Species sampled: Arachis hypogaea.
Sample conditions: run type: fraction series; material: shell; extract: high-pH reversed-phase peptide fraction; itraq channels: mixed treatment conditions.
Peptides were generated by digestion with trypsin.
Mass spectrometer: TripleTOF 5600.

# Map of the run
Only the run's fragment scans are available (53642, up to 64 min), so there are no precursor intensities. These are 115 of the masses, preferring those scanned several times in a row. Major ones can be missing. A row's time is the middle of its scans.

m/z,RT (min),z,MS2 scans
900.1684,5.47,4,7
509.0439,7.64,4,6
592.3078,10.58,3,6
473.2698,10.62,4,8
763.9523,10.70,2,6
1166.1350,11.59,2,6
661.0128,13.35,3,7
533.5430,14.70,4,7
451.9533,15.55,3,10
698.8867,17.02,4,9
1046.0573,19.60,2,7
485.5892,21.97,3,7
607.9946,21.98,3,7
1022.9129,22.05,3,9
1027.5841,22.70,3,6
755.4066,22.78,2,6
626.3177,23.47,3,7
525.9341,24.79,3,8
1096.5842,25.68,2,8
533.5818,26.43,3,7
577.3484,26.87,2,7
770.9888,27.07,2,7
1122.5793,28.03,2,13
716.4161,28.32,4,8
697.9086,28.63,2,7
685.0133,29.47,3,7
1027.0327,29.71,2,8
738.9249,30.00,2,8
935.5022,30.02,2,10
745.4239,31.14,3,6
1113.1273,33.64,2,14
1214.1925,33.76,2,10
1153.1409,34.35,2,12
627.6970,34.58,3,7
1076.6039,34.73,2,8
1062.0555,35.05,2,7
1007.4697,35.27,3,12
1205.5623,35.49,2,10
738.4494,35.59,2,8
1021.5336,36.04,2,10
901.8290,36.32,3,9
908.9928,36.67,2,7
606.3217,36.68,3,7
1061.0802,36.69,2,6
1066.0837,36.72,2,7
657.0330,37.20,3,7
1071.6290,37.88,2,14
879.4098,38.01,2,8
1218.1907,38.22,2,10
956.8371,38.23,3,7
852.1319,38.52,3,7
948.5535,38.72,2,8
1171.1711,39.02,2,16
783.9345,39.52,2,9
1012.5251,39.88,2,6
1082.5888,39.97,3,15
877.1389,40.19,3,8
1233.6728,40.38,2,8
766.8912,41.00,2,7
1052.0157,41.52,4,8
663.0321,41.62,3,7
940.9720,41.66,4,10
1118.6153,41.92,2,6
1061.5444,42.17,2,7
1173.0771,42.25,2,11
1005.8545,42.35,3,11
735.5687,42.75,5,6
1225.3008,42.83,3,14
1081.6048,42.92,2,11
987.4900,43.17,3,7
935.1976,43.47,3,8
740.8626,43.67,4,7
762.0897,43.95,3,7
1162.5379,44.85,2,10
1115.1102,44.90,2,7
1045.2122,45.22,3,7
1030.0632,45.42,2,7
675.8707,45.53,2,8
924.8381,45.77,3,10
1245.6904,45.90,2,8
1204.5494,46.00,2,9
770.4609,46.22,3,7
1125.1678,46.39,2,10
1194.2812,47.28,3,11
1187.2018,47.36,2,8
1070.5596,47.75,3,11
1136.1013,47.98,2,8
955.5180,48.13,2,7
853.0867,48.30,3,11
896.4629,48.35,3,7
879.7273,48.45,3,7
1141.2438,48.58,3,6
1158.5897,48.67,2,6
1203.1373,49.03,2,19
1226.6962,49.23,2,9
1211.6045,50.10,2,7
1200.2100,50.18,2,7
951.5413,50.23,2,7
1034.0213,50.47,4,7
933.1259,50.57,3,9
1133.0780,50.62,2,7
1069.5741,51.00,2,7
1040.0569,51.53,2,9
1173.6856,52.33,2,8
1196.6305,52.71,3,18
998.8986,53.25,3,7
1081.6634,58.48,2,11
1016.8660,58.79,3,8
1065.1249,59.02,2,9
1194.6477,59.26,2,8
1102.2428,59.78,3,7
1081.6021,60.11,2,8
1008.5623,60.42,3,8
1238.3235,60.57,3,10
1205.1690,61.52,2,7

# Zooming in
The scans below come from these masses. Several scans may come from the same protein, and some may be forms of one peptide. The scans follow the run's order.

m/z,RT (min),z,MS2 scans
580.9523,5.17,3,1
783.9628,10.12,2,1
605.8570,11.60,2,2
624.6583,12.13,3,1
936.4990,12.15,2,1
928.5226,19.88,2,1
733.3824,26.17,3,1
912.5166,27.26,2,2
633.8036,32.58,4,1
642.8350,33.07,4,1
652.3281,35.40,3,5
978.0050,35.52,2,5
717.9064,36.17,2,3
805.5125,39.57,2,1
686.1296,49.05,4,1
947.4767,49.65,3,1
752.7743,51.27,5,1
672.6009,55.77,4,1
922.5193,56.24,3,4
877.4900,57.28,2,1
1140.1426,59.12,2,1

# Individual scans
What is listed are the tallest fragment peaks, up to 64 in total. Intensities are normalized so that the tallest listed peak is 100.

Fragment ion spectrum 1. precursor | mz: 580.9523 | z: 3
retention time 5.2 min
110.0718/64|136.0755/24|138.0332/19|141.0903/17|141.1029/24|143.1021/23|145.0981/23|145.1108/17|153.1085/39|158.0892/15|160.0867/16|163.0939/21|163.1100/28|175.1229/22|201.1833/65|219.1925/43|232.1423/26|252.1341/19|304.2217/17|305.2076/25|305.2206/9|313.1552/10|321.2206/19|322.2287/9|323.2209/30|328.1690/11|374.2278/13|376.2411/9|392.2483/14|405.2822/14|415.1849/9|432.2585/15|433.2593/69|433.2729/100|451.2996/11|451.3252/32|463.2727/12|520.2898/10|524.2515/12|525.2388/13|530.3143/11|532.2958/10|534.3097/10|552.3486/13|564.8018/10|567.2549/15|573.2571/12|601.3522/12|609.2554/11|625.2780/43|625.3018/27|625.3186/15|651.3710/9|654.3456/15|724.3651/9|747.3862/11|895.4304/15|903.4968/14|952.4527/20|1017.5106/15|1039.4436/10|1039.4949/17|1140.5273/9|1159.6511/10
Fragment matches: 136.0755 -> Y immonium, 232.1423 -> y2, 313.1552 -> y5++, 405.2822 -> a1, 433.2729 -> b1, 524.2515 -> y4, 530.3143 -> b2, 601.3522 -> b3, 625.3018 -> y5, 724.3651 -> y6, 895.4304 -> y8, 903.4968 -> b7, 952.4527 -> y9, 1017.5106 -> b8, 1039.4949 -> y10, 1140.5273 -> y11
Sequence: (+304.21)-QPATSGGNVTYEGR
Chance of being right: 99%

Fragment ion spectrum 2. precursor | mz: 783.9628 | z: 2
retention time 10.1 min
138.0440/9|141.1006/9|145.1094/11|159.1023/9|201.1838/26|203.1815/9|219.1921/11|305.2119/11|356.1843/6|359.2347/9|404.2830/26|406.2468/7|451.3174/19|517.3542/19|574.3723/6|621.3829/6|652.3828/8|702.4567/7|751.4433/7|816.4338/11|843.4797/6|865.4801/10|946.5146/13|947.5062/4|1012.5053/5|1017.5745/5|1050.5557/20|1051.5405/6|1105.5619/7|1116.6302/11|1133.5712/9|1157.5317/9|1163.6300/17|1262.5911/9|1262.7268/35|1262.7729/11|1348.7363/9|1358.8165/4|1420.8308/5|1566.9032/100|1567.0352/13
Fragment matches: 305.2119 -> tag ion, 404.2830 -> b1, 451.3174 -> y1, 702.4567 -> b4, 865.4801 -> y5, 946.5146 -> b6, 1050.5557 -> y7, 1116.6302 -> b8
Sequence: (+304.21)-VIGQDEAVK(+304.21)
Chance of being right: 95%

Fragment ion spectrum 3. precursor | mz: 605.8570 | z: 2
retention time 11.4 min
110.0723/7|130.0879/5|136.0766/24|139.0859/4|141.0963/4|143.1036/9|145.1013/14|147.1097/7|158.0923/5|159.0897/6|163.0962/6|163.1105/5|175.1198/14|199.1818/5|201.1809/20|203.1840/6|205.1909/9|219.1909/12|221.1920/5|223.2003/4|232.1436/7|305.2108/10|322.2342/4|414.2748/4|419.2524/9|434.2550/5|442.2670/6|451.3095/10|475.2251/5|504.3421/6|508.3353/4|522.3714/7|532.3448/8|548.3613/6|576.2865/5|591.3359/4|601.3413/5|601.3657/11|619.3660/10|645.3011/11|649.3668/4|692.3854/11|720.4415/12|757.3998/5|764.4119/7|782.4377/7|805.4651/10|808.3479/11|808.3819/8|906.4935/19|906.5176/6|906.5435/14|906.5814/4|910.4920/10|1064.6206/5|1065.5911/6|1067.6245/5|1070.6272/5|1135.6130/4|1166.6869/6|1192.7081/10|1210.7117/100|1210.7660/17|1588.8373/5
Fragment matches: 158.0923 -> y1-NH3, 175.1198 -> y1, 305.2108 -> tag ion, 591.3359 -> y5, 692.3854 -> y6, 805.4651 -> y7
Sequence: (+304.21)-TLTTTLTR
Chance of being right: 90%

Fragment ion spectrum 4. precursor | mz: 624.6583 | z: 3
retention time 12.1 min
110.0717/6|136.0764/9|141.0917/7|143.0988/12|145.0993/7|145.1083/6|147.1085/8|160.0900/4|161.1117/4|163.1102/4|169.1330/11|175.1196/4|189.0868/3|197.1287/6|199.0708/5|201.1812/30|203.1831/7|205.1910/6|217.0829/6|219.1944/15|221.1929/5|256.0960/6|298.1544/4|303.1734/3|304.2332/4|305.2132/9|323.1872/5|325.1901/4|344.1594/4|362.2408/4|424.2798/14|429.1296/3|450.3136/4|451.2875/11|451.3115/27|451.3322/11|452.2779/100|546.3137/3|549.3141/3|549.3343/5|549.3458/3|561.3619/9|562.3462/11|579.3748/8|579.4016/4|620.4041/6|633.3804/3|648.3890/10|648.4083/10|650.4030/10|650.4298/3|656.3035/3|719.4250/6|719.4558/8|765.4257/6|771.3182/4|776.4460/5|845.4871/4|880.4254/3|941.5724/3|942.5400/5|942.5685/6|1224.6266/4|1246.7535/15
Fragment matches: 424.2798 -> a1, 451.3115 -> y1, 452.2779 -> b1, 549.3343 -> b2, 561.3619 -> y2-H2O, 562.3462 -> y2-NH3, 579.3748 -> y2, 620.4041 -> a3, 633.3804 -> y3-NH3, 648.4083 -> b3, 650.4030 -> y3, 719.4250 -> b4, 765.4257 -> y4, 776.4460 -> b5, 845.4871 -> b6-H2O
Sequence: (+304.21)-FPVAGSEDDAQK(+304.21)
Chance of being right: 99%

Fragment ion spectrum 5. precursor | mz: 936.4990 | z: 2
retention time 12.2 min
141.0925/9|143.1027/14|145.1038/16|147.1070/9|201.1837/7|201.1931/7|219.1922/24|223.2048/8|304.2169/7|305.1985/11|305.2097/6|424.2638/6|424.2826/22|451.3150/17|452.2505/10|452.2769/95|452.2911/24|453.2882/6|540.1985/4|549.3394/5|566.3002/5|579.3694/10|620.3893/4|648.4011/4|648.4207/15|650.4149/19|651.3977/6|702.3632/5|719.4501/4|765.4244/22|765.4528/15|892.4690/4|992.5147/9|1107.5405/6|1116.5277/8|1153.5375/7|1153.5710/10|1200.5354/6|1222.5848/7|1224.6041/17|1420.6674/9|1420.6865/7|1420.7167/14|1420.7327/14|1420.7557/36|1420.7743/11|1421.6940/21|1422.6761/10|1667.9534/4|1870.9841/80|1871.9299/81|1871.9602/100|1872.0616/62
Same neutral mass as scan 4, at another charge and at about the same time. Recurring here: scan 4's b1, b2, b3, y1, y2 and y3.
Fragment matches: 424.2826 -> a1, 451.3150 -> y1, 452.2769 -> b1, 549.3394 -> b2, 579.3694 -> y2, 648.4011 -> b3, 650.4149 -> y3, 702.3632 -> y11-NH3++, 719.4501 -> b4, 765.4528 -> y4, 1107.5405 -> b8, 1153.5710 -> y8, 1222.5848 -> b9, 1224.6041 -> y9, 1420.7167 -> y11, 1421.6940 -> b11
Sequence: (+304.21)-FPVAGSEDDAQK(+304.21)
Chance of being right: 99%

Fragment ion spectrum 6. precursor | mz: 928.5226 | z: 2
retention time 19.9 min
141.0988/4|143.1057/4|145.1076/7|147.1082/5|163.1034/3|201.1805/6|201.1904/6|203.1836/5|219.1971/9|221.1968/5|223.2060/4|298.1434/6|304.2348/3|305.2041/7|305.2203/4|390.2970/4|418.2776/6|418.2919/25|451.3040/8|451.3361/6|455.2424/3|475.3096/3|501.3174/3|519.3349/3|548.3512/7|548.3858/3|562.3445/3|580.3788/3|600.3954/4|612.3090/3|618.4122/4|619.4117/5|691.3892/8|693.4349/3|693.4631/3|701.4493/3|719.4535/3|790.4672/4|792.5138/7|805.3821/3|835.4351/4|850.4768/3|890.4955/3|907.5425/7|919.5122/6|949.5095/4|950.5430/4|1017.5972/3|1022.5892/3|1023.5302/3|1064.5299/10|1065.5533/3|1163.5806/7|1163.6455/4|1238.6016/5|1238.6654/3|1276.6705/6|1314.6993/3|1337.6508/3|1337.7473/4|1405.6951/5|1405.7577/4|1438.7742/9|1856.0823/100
Fragment matches: 390.2970 -> a1, 418.2919 -> b1, 519.3349 -> b2, 562.3445 -> y2-H2O, 600.3954 -> b3-H2O, 618.4122 -> b3, 693.4349 -> y3, 701.4493 -> b4-H2O, 719.4535 -> b4, 792.5138 -> y4, 890.4955 -> y5-NH3, 907.5425 -> y5, 919.5122 -> precursor-H2O++, 949.5095 -> b6, 1064.5299 -> b7, 1163.5806 -> b8, 1238.6654 -> y8, 1276.6705 -> b9, 1405.7577 -> b10, 1438.7742 -> y10
Sequence: (+304.21)-LTVTDDDVIEK(+304.21)
Chance of being right: 99%

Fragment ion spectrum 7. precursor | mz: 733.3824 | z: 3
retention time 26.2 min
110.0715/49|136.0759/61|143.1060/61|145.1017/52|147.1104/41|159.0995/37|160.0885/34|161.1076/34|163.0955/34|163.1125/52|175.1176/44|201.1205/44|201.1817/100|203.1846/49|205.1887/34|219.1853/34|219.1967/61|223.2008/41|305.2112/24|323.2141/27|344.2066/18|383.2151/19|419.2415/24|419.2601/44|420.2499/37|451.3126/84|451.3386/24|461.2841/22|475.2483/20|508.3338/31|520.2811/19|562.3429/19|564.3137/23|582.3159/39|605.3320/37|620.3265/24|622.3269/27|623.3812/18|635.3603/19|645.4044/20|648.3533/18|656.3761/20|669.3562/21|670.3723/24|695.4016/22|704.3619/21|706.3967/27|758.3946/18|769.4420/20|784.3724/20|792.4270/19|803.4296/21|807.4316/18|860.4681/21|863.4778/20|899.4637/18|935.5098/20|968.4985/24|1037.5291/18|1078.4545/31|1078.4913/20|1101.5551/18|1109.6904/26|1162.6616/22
Fragment matches: 136.0759 -> Y immonium, 305.2112 -> tag ion, 419.2601 -> b1, 451.3126 -> y1, 508.3338 -> y2, 564.3137 -> b2-H2O, 582.3159 -> b2, 669.3562 -> b3, 1078.4913 -> b6
Sequence: (+304.21)-NYSYMDAVTNNLGK(+304.21)
Chance of being right: 35%

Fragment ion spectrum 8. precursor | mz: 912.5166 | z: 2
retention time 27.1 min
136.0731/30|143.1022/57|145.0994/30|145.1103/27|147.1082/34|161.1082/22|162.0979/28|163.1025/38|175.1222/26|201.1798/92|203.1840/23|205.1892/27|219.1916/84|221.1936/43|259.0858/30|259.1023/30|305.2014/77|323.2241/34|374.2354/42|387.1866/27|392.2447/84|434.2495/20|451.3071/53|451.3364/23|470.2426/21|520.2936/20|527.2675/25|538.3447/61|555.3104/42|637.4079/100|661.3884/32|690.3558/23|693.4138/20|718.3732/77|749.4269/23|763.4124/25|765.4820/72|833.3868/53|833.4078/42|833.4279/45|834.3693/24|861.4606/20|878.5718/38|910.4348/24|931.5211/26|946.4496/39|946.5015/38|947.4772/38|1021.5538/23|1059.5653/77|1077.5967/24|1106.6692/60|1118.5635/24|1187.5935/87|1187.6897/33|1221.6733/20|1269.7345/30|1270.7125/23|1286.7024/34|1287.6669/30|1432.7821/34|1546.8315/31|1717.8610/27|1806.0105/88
Fragment matches: 136.0731 -> Y immonium, 392.2447 -> b1, 538.3447 -> y2, 555.3104 -> b2, 637.4079 -> y3, 718.3732 -> b3, 765.4820 -> y4, 833.4078 -> b4, 878.5718 -> y5, 1059.5653 -> b6, 1106.6692 -> y7, 1269.7345 -> y8, 1286.7024 -> b8, 1432.7821 -> y9
Sequence: (+304.21)-SYYDILQVSK(+304.21)
Chance of being right: 99%

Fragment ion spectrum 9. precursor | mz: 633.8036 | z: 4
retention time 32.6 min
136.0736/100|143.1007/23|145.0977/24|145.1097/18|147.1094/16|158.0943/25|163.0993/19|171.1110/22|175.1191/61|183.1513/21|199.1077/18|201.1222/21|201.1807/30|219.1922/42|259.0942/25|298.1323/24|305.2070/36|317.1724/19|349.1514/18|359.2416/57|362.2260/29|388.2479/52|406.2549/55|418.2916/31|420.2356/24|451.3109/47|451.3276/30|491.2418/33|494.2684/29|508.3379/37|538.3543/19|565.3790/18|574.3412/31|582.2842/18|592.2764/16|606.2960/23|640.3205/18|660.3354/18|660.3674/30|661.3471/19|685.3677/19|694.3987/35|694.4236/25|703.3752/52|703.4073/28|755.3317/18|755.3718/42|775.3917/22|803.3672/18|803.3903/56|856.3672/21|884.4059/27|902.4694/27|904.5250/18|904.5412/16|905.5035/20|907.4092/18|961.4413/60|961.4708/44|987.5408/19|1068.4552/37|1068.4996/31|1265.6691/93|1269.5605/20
Fragment matches: 136.0736 -> Y immonium, 158.0943 -> y1-NH3, 175.1191 -> y1, 406.2549 -> b1, 491.2418 -> y4, 574.3412 -> b3, 592.2764 -> y5, 884.4059 -> y7, 987.5408 -> b7, 1269.5605 -> y11
Sequence: (+304.21)-TPAEVNAYLSNPSEYTNAMR
Chance of being right: 90%

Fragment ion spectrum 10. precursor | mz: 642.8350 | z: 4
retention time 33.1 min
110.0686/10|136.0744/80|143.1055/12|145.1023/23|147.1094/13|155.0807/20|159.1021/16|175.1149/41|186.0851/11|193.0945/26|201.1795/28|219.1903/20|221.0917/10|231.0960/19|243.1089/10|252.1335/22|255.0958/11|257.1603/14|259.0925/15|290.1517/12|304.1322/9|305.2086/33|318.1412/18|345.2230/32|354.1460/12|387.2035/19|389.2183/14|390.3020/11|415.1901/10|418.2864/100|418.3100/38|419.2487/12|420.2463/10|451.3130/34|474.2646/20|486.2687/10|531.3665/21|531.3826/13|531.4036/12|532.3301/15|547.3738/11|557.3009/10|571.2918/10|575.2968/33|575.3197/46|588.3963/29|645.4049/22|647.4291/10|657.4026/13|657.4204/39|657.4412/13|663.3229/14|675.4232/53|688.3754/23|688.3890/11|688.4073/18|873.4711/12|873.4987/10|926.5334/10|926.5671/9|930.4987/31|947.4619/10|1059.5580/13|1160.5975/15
Fragment matches: 136.0744 -> Y immonium, 243.1089 -> int(GGQ), 252.1335 -> int(PPG), 257.1603 -> y2-NH3, 345.2230 -> y3, 390.3020 -> a1, 474.2646 -> y4, 531.3826 -> b2, 557.3009 -> y5-H2O, 575.3197 -> y5, 588.3963 -> b3, 657.4204 -> b4-H2O, 675.4232 -> b4, 688.4073 -> y6, 873.4711 -> y8, 926.5671 -> b7, 930.4987 -> y9, 947.4619 -> y18++, 1059.5580 -> y10, 1160.5975 -> y11
Sequence: (+304.21)-LIGSPPGYVGYTEGGQLTEAVR
Chance of being right: 99%

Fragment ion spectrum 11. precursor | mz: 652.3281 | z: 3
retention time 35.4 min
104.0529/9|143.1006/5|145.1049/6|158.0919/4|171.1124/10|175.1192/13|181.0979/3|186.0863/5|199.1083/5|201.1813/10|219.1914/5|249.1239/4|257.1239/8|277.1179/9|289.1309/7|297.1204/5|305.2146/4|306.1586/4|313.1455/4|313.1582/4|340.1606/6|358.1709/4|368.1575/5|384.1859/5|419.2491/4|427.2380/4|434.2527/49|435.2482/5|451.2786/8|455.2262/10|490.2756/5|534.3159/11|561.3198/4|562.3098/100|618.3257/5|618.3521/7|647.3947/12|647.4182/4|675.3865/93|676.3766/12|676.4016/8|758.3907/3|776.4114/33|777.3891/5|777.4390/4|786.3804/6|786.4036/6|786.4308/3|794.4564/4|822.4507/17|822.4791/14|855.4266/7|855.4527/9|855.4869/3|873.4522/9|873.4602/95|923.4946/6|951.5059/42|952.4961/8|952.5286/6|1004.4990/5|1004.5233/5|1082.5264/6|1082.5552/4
Fragment matches: 104.0529 -> M immonium, 158.0919 -> y1-NH3, 171.1124 -> int(PT-CO), 175.1192 -> y1, 181.0979 -> int(PT-H2O), 186.0863 -> int(GGA), 199.1083 -> int(PT), 249.1239 -> int(FE-CO), 257.1239 -> int(GGAA), 277.1179 -> int(FE), 289.1309 -> y2-NH3, 305.2146 -> tag ion, 306.1586 -> y2, 384.1859 -> int(PTGGA), 419.2491 -> y3, 434.2527 -> b1, 455.2262 -> int(PTGGAA), 490.2756 -> y4, 534.3159 -> a2, 561.3198 -> y5, 562.3098 -> b2, 647.3947 -> a3, 675.3865 -> b3, 758.3907 -> y8-H2O, 776.4114 -> y8, 822.4791 -> b4, 855.4527 -> y9-H2O, 873.4602 -> y9, 951.5059 -> b5, 1004.4990 -> y10, 1082.5552 -> b6
Sequence: (+304.21)-EQIFEMPTGGAAIMR
Chance of being right: 99%

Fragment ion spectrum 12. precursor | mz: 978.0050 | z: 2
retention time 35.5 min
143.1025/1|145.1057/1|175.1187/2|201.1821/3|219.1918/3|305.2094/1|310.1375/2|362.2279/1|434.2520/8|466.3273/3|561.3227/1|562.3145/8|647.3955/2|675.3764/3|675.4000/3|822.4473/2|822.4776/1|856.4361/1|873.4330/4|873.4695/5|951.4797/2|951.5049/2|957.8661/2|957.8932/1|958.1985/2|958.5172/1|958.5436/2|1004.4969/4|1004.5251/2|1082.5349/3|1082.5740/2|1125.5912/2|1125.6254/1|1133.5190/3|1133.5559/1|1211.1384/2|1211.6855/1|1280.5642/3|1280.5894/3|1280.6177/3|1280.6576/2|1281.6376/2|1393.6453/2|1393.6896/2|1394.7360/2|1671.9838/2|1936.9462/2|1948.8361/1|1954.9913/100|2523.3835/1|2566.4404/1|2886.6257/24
The same neutral mass as scan 11, at another charge and at about the same time. Recurring here: scan 11's b3, b4, b5, b6, y1, y5, y9 and y10.
Fragment matches: 175.1187 -> y1, 434.2520 -> b1, 561.3227 -> y5, 562.3145 -> b2, 647.3955 -> a3, 675.4000 -> b3, 822.4776 -> b4, 856.4361 -> y9-NH3, 873.4695 -> y9, 951.5049 -> b5, 1004.4969 -> y10, 1082.5349 -> b6, 1133.5559 -> y11, 1280.6177 -> y12, 1280.6576 -> b8, 1393.6896 -> y13
Sequence: (+304.21)-EQIFEMPTGGAAIMR
Chance of being right: 99%

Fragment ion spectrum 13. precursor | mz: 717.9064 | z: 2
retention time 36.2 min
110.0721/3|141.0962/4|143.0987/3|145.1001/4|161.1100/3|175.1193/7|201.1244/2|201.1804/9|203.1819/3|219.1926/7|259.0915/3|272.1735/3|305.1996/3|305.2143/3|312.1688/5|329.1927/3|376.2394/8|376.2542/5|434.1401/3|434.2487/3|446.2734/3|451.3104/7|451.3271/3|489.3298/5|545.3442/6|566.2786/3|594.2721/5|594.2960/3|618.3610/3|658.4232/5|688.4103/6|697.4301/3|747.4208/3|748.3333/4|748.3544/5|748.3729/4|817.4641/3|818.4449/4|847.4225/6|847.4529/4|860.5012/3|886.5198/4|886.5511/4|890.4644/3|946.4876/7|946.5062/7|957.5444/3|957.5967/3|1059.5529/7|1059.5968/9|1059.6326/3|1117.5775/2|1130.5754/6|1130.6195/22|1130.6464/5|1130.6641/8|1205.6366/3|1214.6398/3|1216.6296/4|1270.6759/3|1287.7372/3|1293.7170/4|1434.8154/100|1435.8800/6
Fragment matches: 175.1193 -> y1, 272.1735 -> y2, 305.2143 -> tag ion, 312.1688 -> y3-NH3, 329.1927 -> y3, 376.2542 -> b1, 489.3298 -> b2, 688.4103 -> y6, 747.4208 -> b4, 817.4641 -> y7, 860.5012 -> b5, 946.5062 -> y8, 1059.5968 -> y9
Sequence: (+304.21)-AIEEIFVGPR
Chance of being right: 90%

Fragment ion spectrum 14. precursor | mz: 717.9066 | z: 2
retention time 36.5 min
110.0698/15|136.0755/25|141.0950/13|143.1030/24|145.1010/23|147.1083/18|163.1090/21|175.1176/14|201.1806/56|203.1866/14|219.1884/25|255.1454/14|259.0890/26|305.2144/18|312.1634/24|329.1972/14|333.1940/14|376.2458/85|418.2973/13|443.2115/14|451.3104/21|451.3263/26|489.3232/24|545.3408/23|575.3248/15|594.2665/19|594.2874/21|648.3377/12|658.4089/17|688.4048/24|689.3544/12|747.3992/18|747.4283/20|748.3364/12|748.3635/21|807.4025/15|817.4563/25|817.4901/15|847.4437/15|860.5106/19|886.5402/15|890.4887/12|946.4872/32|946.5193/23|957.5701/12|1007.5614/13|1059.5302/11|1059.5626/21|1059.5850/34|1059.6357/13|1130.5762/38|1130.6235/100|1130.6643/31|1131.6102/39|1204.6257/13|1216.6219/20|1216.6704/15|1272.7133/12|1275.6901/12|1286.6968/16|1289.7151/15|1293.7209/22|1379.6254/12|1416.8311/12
The same precursor as scan 13 and at about the same time. Recurring here: scan 13's b4, b5, y1, y3, y6, y7, y8 and y9.
Fragment matches: 175.1176 -> y1, 255.1454 -> y2-NH3, 312.1634 -> y3-NH3, 329.1972 -> y3, 376.2458 -> b1, 489.3232 -> b2, 575.3248 -> y5, 688.4048 -> y6, 747.4283 -> b4, 817.4563 -> y7, 860.5106 -> b5, 946.4872 -> y8, 1007.5614 -> b6, 1059.5850 -> y9
Sequence: (+304.21)-AIEEIFVGPR
Chance of being right: 99%

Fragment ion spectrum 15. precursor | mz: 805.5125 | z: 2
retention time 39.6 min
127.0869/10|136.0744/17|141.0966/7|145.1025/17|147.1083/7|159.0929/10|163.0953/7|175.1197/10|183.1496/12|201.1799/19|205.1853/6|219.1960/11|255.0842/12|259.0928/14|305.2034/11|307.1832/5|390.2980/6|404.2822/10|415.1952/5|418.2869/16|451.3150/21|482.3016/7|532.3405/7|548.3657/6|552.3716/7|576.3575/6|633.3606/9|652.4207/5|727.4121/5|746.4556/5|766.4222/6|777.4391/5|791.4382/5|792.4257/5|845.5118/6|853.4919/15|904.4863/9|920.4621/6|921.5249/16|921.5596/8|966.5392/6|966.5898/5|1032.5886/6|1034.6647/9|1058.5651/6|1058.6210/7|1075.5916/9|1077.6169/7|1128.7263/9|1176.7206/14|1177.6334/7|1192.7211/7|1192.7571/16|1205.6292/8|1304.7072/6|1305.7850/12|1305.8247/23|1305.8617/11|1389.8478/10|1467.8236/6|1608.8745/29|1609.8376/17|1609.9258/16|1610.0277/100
Fragment matches: 175.1197 -> y1, 390.2980 -> a1, 482.3016 -> y4, 548.3657 -> a3, 576.3575 -> b3, 652.4207 -> y6, 1034.6647 -> y10, 1128.7263 -> b9, 1192.7571 -> y12, 1610.0277 -> precursor
Sequence: (+304.21)-LGTGIVIAVPIPR
Chance of being right: 90%

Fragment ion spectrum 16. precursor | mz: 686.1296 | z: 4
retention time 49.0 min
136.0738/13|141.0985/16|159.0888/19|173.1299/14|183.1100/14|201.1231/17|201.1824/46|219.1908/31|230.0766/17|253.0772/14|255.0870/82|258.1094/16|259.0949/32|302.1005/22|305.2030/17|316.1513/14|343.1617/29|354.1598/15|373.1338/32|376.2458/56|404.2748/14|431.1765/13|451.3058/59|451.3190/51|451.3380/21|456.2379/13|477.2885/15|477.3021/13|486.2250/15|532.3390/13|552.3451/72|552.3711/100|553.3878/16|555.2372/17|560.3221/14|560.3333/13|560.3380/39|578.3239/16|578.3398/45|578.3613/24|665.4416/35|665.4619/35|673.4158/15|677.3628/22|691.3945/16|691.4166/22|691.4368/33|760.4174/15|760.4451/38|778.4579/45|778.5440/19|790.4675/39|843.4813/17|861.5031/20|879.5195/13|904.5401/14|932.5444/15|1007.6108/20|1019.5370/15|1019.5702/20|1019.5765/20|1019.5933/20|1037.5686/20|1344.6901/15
Fragment matches: 258.1094 -> int(DAA), 302.1005 -> int(DDA), 316.1513 -> int(SID), 343.1617 -> int(IND), 373.1338 -> int(DDAA), 376.2458 -> b1, 431.1765 -> int(SIDD), 451.3190 -> y1, 477.3021 -> b2, 552.3451 -> y7-NH3++, 552.3711 -> y2, 560.3333 -> b3-H2O, 578.3398 -> b3, 665.4416 -> y3, 673.4158 -> b4-H2O, 691.4368 -> b4, 760.4451 -> b5-H2O, 778.4579 -> b5, 778.5440 -> y4, 861.5031 -> b6-H2O, 879.5195 -> b6, 932.5444 -> b7-H2O, 1007.6108 -> y6, 1019.5702 -> b8-H2O, 1037.5686 -> b8
Sequence: (+304.21)-ATTLSTASIDDAAVINDLITK(+304.21)
Chance of being right: 99%

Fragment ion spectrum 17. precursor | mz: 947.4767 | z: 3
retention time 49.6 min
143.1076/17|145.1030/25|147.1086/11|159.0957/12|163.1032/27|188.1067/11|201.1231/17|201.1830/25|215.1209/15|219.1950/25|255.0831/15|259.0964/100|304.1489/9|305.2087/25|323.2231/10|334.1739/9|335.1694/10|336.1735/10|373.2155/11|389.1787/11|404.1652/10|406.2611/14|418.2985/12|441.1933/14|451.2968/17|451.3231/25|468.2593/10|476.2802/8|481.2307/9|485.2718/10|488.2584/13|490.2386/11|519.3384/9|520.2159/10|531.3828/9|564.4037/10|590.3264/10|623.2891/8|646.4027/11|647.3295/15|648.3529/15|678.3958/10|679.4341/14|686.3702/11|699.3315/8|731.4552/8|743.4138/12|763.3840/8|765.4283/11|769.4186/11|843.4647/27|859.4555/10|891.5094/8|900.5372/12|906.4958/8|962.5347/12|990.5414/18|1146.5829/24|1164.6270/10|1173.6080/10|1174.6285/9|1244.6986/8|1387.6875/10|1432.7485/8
Fragment matches: 451.3231 -> y1, 564.4037 -> y2, 590.3264 -> b3, 679.4341 -> y3, 843.4647 -> b6, 990.5414 -> b7, 1146.5829 -> b9-H2O
Sequence: (+304.21)-GPMGPVFSSFVFEEDSGSDLK(+304.21)
Chance of being right: 90%

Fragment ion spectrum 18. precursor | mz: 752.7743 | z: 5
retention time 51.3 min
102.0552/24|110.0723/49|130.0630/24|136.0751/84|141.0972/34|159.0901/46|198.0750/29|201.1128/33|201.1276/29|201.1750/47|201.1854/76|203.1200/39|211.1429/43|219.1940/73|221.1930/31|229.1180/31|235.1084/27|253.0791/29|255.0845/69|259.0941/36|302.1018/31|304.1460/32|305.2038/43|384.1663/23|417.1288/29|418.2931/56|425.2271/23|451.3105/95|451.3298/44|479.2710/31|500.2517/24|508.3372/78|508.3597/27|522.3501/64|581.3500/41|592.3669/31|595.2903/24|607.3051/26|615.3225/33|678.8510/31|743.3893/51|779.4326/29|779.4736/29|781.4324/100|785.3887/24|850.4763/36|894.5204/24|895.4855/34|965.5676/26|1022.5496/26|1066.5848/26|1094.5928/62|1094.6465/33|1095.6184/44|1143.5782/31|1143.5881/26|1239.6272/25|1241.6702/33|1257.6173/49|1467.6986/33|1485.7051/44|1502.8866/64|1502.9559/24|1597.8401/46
Fragment matches: 102.0552 -> E immonium, 110.0723 -> H immonium, 159.0901 -> W immonium, 451.3105 -> y1, 479.2710 -> b6++, 508.3372 -> y2, 592.3669 -> b3, 678.8510 -> b10++, 743.3893 -> b11++, 1066.5848 -> y7, 1143.5881 -> b8, 1239.6272 -> b9-H2O, 1257.6173 -> b9
Sequence: (+304.21)-SVTLHDEGNVELWDLSSNFVFSENDIGK(+304.21)
Chance of being right: 90%
Probable co-eluting peptide: (+304.21)-LYAEIAEFYAEQAK(+304.21) (3+, m/z 752.07): 522.3501 -> y2, 781.4324 -> b4, 894.5204 -> b5, 1094.5928 -> b7, 1241.6702 -> b8

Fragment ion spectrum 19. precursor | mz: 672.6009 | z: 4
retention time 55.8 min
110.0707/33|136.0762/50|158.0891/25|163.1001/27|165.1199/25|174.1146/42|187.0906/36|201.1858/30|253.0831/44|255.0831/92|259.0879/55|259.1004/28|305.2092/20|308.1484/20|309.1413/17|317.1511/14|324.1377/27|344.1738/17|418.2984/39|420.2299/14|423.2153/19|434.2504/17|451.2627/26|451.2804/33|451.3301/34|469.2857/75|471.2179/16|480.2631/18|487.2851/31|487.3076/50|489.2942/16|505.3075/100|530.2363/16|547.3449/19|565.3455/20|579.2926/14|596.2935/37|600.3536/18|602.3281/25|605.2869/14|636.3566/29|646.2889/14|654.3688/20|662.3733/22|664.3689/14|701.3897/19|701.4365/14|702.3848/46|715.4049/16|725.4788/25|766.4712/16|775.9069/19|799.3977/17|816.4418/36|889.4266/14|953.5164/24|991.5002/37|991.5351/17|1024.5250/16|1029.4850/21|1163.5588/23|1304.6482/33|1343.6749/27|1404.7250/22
Fragment matches: 110.0707 -> H immonium, 344.1738 -> y2-NH3, 418.2984 -> b1, 547.3449 -> b2, 596.2935 -> b7++, 662.3733 -> b3, 775.9069 -> b10++, 799.3977 -> y6-NH3, 816.4418 -> y6, 1024.5250 -> y8, 1304.6482 -> b8
Sequence: (+304.21)-IEDERDELVFIAHDVLQWR
Chance of being right: 90%

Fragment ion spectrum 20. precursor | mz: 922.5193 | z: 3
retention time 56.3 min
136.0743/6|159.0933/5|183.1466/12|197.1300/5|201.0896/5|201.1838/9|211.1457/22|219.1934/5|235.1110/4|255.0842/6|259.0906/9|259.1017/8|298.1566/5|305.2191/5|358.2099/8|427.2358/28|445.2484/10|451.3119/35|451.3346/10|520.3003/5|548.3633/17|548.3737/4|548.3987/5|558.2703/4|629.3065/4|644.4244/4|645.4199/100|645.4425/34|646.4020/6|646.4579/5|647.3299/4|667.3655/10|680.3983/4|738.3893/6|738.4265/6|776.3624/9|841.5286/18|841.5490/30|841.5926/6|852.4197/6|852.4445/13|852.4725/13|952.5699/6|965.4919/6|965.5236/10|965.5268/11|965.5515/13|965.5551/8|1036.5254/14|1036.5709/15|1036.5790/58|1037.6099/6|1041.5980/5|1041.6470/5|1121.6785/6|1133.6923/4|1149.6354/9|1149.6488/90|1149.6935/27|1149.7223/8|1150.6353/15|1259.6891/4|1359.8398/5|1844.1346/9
Fragment matches: 358.2099 -> int(PLF), 451.3119 -> y1, 520.3003 -> b2, 548.3737 -> y2, 645.4199 -> y3, 667.3655 -> b3, 841.5490 -> y5, 852.4445 -> b5, 952.5699 -> y6-H2O, 965.5268 -> b6, 1036.5709 -> b7, 1149.6488 -> b8, 1259.6891 -> y9
Sequence: (+304.21)-NTFANLALPLFSMAEPVPPK(+304.21)
Chance of being right: 99%

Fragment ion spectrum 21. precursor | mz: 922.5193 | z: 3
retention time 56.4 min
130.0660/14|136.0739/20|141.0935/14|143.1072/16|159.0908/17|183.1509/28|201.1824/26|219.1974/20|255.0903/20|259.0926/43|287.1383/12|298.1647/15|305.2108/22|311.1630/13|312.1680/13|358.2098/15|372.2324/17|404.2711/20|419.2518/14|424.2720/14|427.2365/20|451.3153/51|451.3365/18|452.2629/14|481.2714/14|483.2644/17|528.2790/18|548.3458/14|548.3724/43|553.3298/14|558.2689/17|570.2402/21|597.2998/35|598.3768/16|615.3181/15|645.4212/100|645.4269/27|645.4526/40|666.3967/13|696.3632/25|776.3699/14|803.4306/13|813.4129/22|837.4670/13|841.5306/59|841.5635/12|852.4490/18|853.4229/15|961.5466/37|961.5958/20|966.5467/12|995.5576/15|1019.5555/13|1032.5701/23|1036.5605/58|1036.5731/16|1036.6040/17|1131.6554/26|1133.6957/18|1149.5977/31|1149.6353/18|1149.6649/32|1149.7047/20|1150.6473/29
The same precursor as scan 20 and at about the same time. Recurring here: scan 20's b5, b7, b8, y1, y2, y3 and y5.
Fragment matches: 305.2108 -> tag ion, 358.2098 -> int(PLF), 419.2518 -> b1, 451.3153 -> y1, 548.3724 -> y2, 645.4212 -> y3, 841.5306 -> y5, 852.4490 -> b5, 1019.5555 -> b7-NH3, 1036.5731 -> b7, 1131.6554 -> b8-H2O, 1149.6649 -> b8
Sequence: (+304.21)-NTFANLALPLFSMAEPVPPK(+304.21)
Chance of being right: 90%

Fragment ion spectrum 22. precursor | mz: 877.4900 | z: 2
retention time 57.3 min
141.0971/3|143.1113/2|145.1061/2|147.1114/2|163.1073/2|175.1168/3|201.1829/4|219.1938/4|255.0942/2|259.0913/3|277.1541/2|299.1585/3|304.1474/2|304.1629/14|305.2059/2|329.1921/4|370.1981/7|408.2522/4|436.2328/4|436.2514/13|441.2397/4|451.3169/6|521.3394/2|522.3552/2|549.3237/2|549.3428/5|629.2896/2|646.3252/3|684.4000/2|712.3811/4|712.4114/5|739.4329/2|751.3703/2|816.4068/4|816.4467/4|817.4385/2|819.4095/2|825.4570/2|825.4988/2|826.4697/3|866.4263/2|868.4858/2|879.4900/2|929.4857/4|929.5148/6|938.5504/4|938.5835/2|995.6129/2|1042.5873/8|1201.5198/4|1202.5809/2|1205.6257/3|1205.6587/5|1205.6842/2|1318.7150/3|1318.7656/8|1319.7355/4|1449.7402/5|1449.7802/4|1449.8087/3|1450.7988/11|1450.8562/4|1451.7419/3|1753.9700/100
Fragment matches: 175.1168 -> y1, 304.1629 -> y2, 408.2522 -> a1, 436.2514 -> b1, 521.3394 -> a2, 549.3428 -> b2, 629.2896 -> y6-NH3, 646.3252 -> y6, 684.4000 -> a3, 712.4114 -> b3, 816.4068 -> y8, 825.4988 -> b4, 868.4858 -> precursor-H2O++, 929.5148 -> y9, 938.5835 -> b5, 995.6129 -> b6, 1042.5873 -> y10, 1205.6587 -> y11, 1318.7150 -> y12, 1450.8562 -> b11
Sequence: (+304.21)-MLYIIGLGLGDER
Chance of being right: 99%

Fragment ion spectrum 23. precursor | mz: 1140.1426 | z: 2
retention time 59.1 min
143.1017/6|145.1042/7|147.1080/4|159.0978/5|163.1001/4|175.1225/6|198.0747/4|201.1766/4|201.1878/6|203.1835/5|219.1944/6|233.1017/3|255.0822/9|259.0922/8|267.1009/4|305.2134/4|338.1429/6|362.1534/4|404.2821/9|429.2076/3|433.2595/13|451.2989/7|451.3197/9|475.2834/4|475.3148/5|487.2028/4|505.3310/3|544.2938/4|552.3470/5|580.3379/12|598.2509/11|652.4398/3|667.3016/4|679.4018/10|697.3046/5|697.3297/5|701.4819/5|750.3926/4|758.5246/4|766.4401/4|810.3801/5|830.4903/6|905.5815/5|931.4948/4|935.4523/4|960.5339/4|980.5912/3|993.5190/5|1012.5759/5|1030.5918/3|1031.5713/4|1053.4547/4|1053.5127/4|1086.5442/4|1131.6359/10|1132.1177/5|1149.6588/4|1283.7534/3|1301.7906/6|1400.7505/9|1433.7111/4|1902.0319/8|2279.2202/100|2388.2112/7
Fragment matches: 305.2134 -> tag ion, 544.2938 -> y4-NH3, 552.3470 -> a2, 580.3379 -> b2, 679.4018 -> b3, 766.4401 -> b4, 830.4903 -> y7, 1131.6359 -> precursor-NH3++, 1400.7505 -> y12, 1902.0319 -> b15-NH3
Sequence: (+304.21)-QFVSLEQLAELGVLSWR
Chance of being right: 90%

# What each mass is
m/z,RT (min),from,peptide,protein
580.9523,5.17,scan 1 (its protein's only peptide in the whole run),(+304.21)-QPATSGGNVTYEGR,AT-hook motif nuclear-localized protein (A0A445CP37) (rests on one peptide)
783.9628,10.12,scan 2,(+304.21)-VIGQDEAVK(+304.21),UVR domain-containing protein (A0A444ZYU1)
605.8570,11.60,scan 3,(+304.21)-TLTTTLTR,E1 ubiquitin-activating enzyme (A0A445C6Y4)
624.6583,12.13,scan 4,(+304.21)-FPVAGSEDDAQK(+304.21),E1 ubiquitin-activating enzyme (A0A445C6Y4)
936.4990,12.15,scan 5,(+304.21)-FPVAGSEDDAQK(+304.21),E1 ubiquitin-activating enzyme (A0A445C6Y4)
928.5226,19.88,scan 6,(+304.21)-LTVTDDDVIEK(+304.21),E1 ubiquitin-activating enzyme (A0A445C6Y4)
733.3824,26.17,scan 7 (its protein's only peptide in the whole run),(+304.21)-NYSYMDAVTNNLGK(+304.21) (only a guess),"Amino acid transporter transmembrane domain-containing protein (A0A445EW97), if the peptide is right (rests on one peptide)"
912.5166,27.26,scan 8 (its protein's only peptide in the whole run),(+304.21)-SYYDILQVSK(+304.21),DnaJ protein ERDJ3B (A0A445CMM2) (rests on one peptide)
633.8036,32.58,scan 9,(+304.21)-TPAEVNAYLSNPSEYTNAMR,E1 ubiquitin-activating enzyme (A0A445C6Y4)
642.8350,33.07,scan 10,(+304.21)-LIGSPPGYVGYTEGGQLTEAVR,UVR domain-containing protein (A0A444ZYU1)
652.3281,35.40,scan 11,(+304.21)-EQIFEMPTGGAAIMR,"Photosystem I reaction center subunit II, chloroplastic (A0A444XGJ6)"
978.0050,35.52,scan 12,(+304.21)-EQIFEMPTGGAAIMR,"Photosystem I reaction center subunit II, chloroplastic (A0A444XGJ6)"
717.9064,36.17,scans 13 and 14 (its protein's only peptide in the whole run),(+304.21)-AIEEIFVGPR,Glycosyltransferase (A0A444XVB2) (rests on one peptide)
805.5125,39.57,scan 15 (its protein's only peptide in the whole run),(+304.21)-LGTGIVIAVPIPR,Pseudouridine-5'-phosphate glycosidase (A0A445B3Y6) (rests on one peptide)
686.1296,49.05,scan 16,(+304.21)-ATTLSTASIDDAAVINDLITK(+304.21),E1 ubiquitin-activating enzyme (A0A445C6Y4)
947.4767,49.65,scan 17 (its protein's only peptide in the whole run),(+304.21)-GPMGPVFSSFVFEEDSGSDLK(+304.21),ACB domain-containing protein (A0A445CVF4) (rests on one peptide)
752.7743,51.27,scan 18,(+304.21)-SVTLHDEGNVELWDLSSNFVFSENDIGK(+304.21),E1 ubiquitin-activating enzyme (A0A445C6Y4)
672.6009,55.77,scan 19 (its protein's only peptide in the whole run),(+304.21)-IEDERDELVFIAHDVLQWR,Uncharacterized protein (A0A445DAB2) (rests on one peptide)
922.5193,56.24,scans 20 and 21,(+304.21)-NTFANLALPLFSMAEPVPPK(+304.21),E1 ubiquitin-activating enzyme (A0A445C6Y4)
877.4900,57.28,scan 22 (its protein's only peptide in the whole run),(+304.21)-MLYIIGLGLGDER,diphthine methyl ester synthase (A0A445EKN9) (rests on one peptide)
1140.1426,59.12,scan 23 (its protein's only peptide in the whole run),(+304.21)-QFVSLEQLAELGVLSWR,Acireductone dioxygenase (A0A445E6U5) (rests on one peptide)

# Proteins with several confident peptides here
- Scans 2 and 10: 2 peptides of UVR domain-containing protein (Ahy_B03g063911, A0A444ZYU1). These scans cover residues 525-533 and 601-622 of its 839 residues.
- Scans 3, 4, 5, 6, 9, 16, 18, 20 and 21: 7 peptides of E1 ubiquitin-activating enzyme (Ahy_A07g032472, A0A445C6Y4). These scans cover residues 227-254, 275-282, 479-490, 630-640, 789-808, 947-967 and 1061-1080 of its 1186 residues.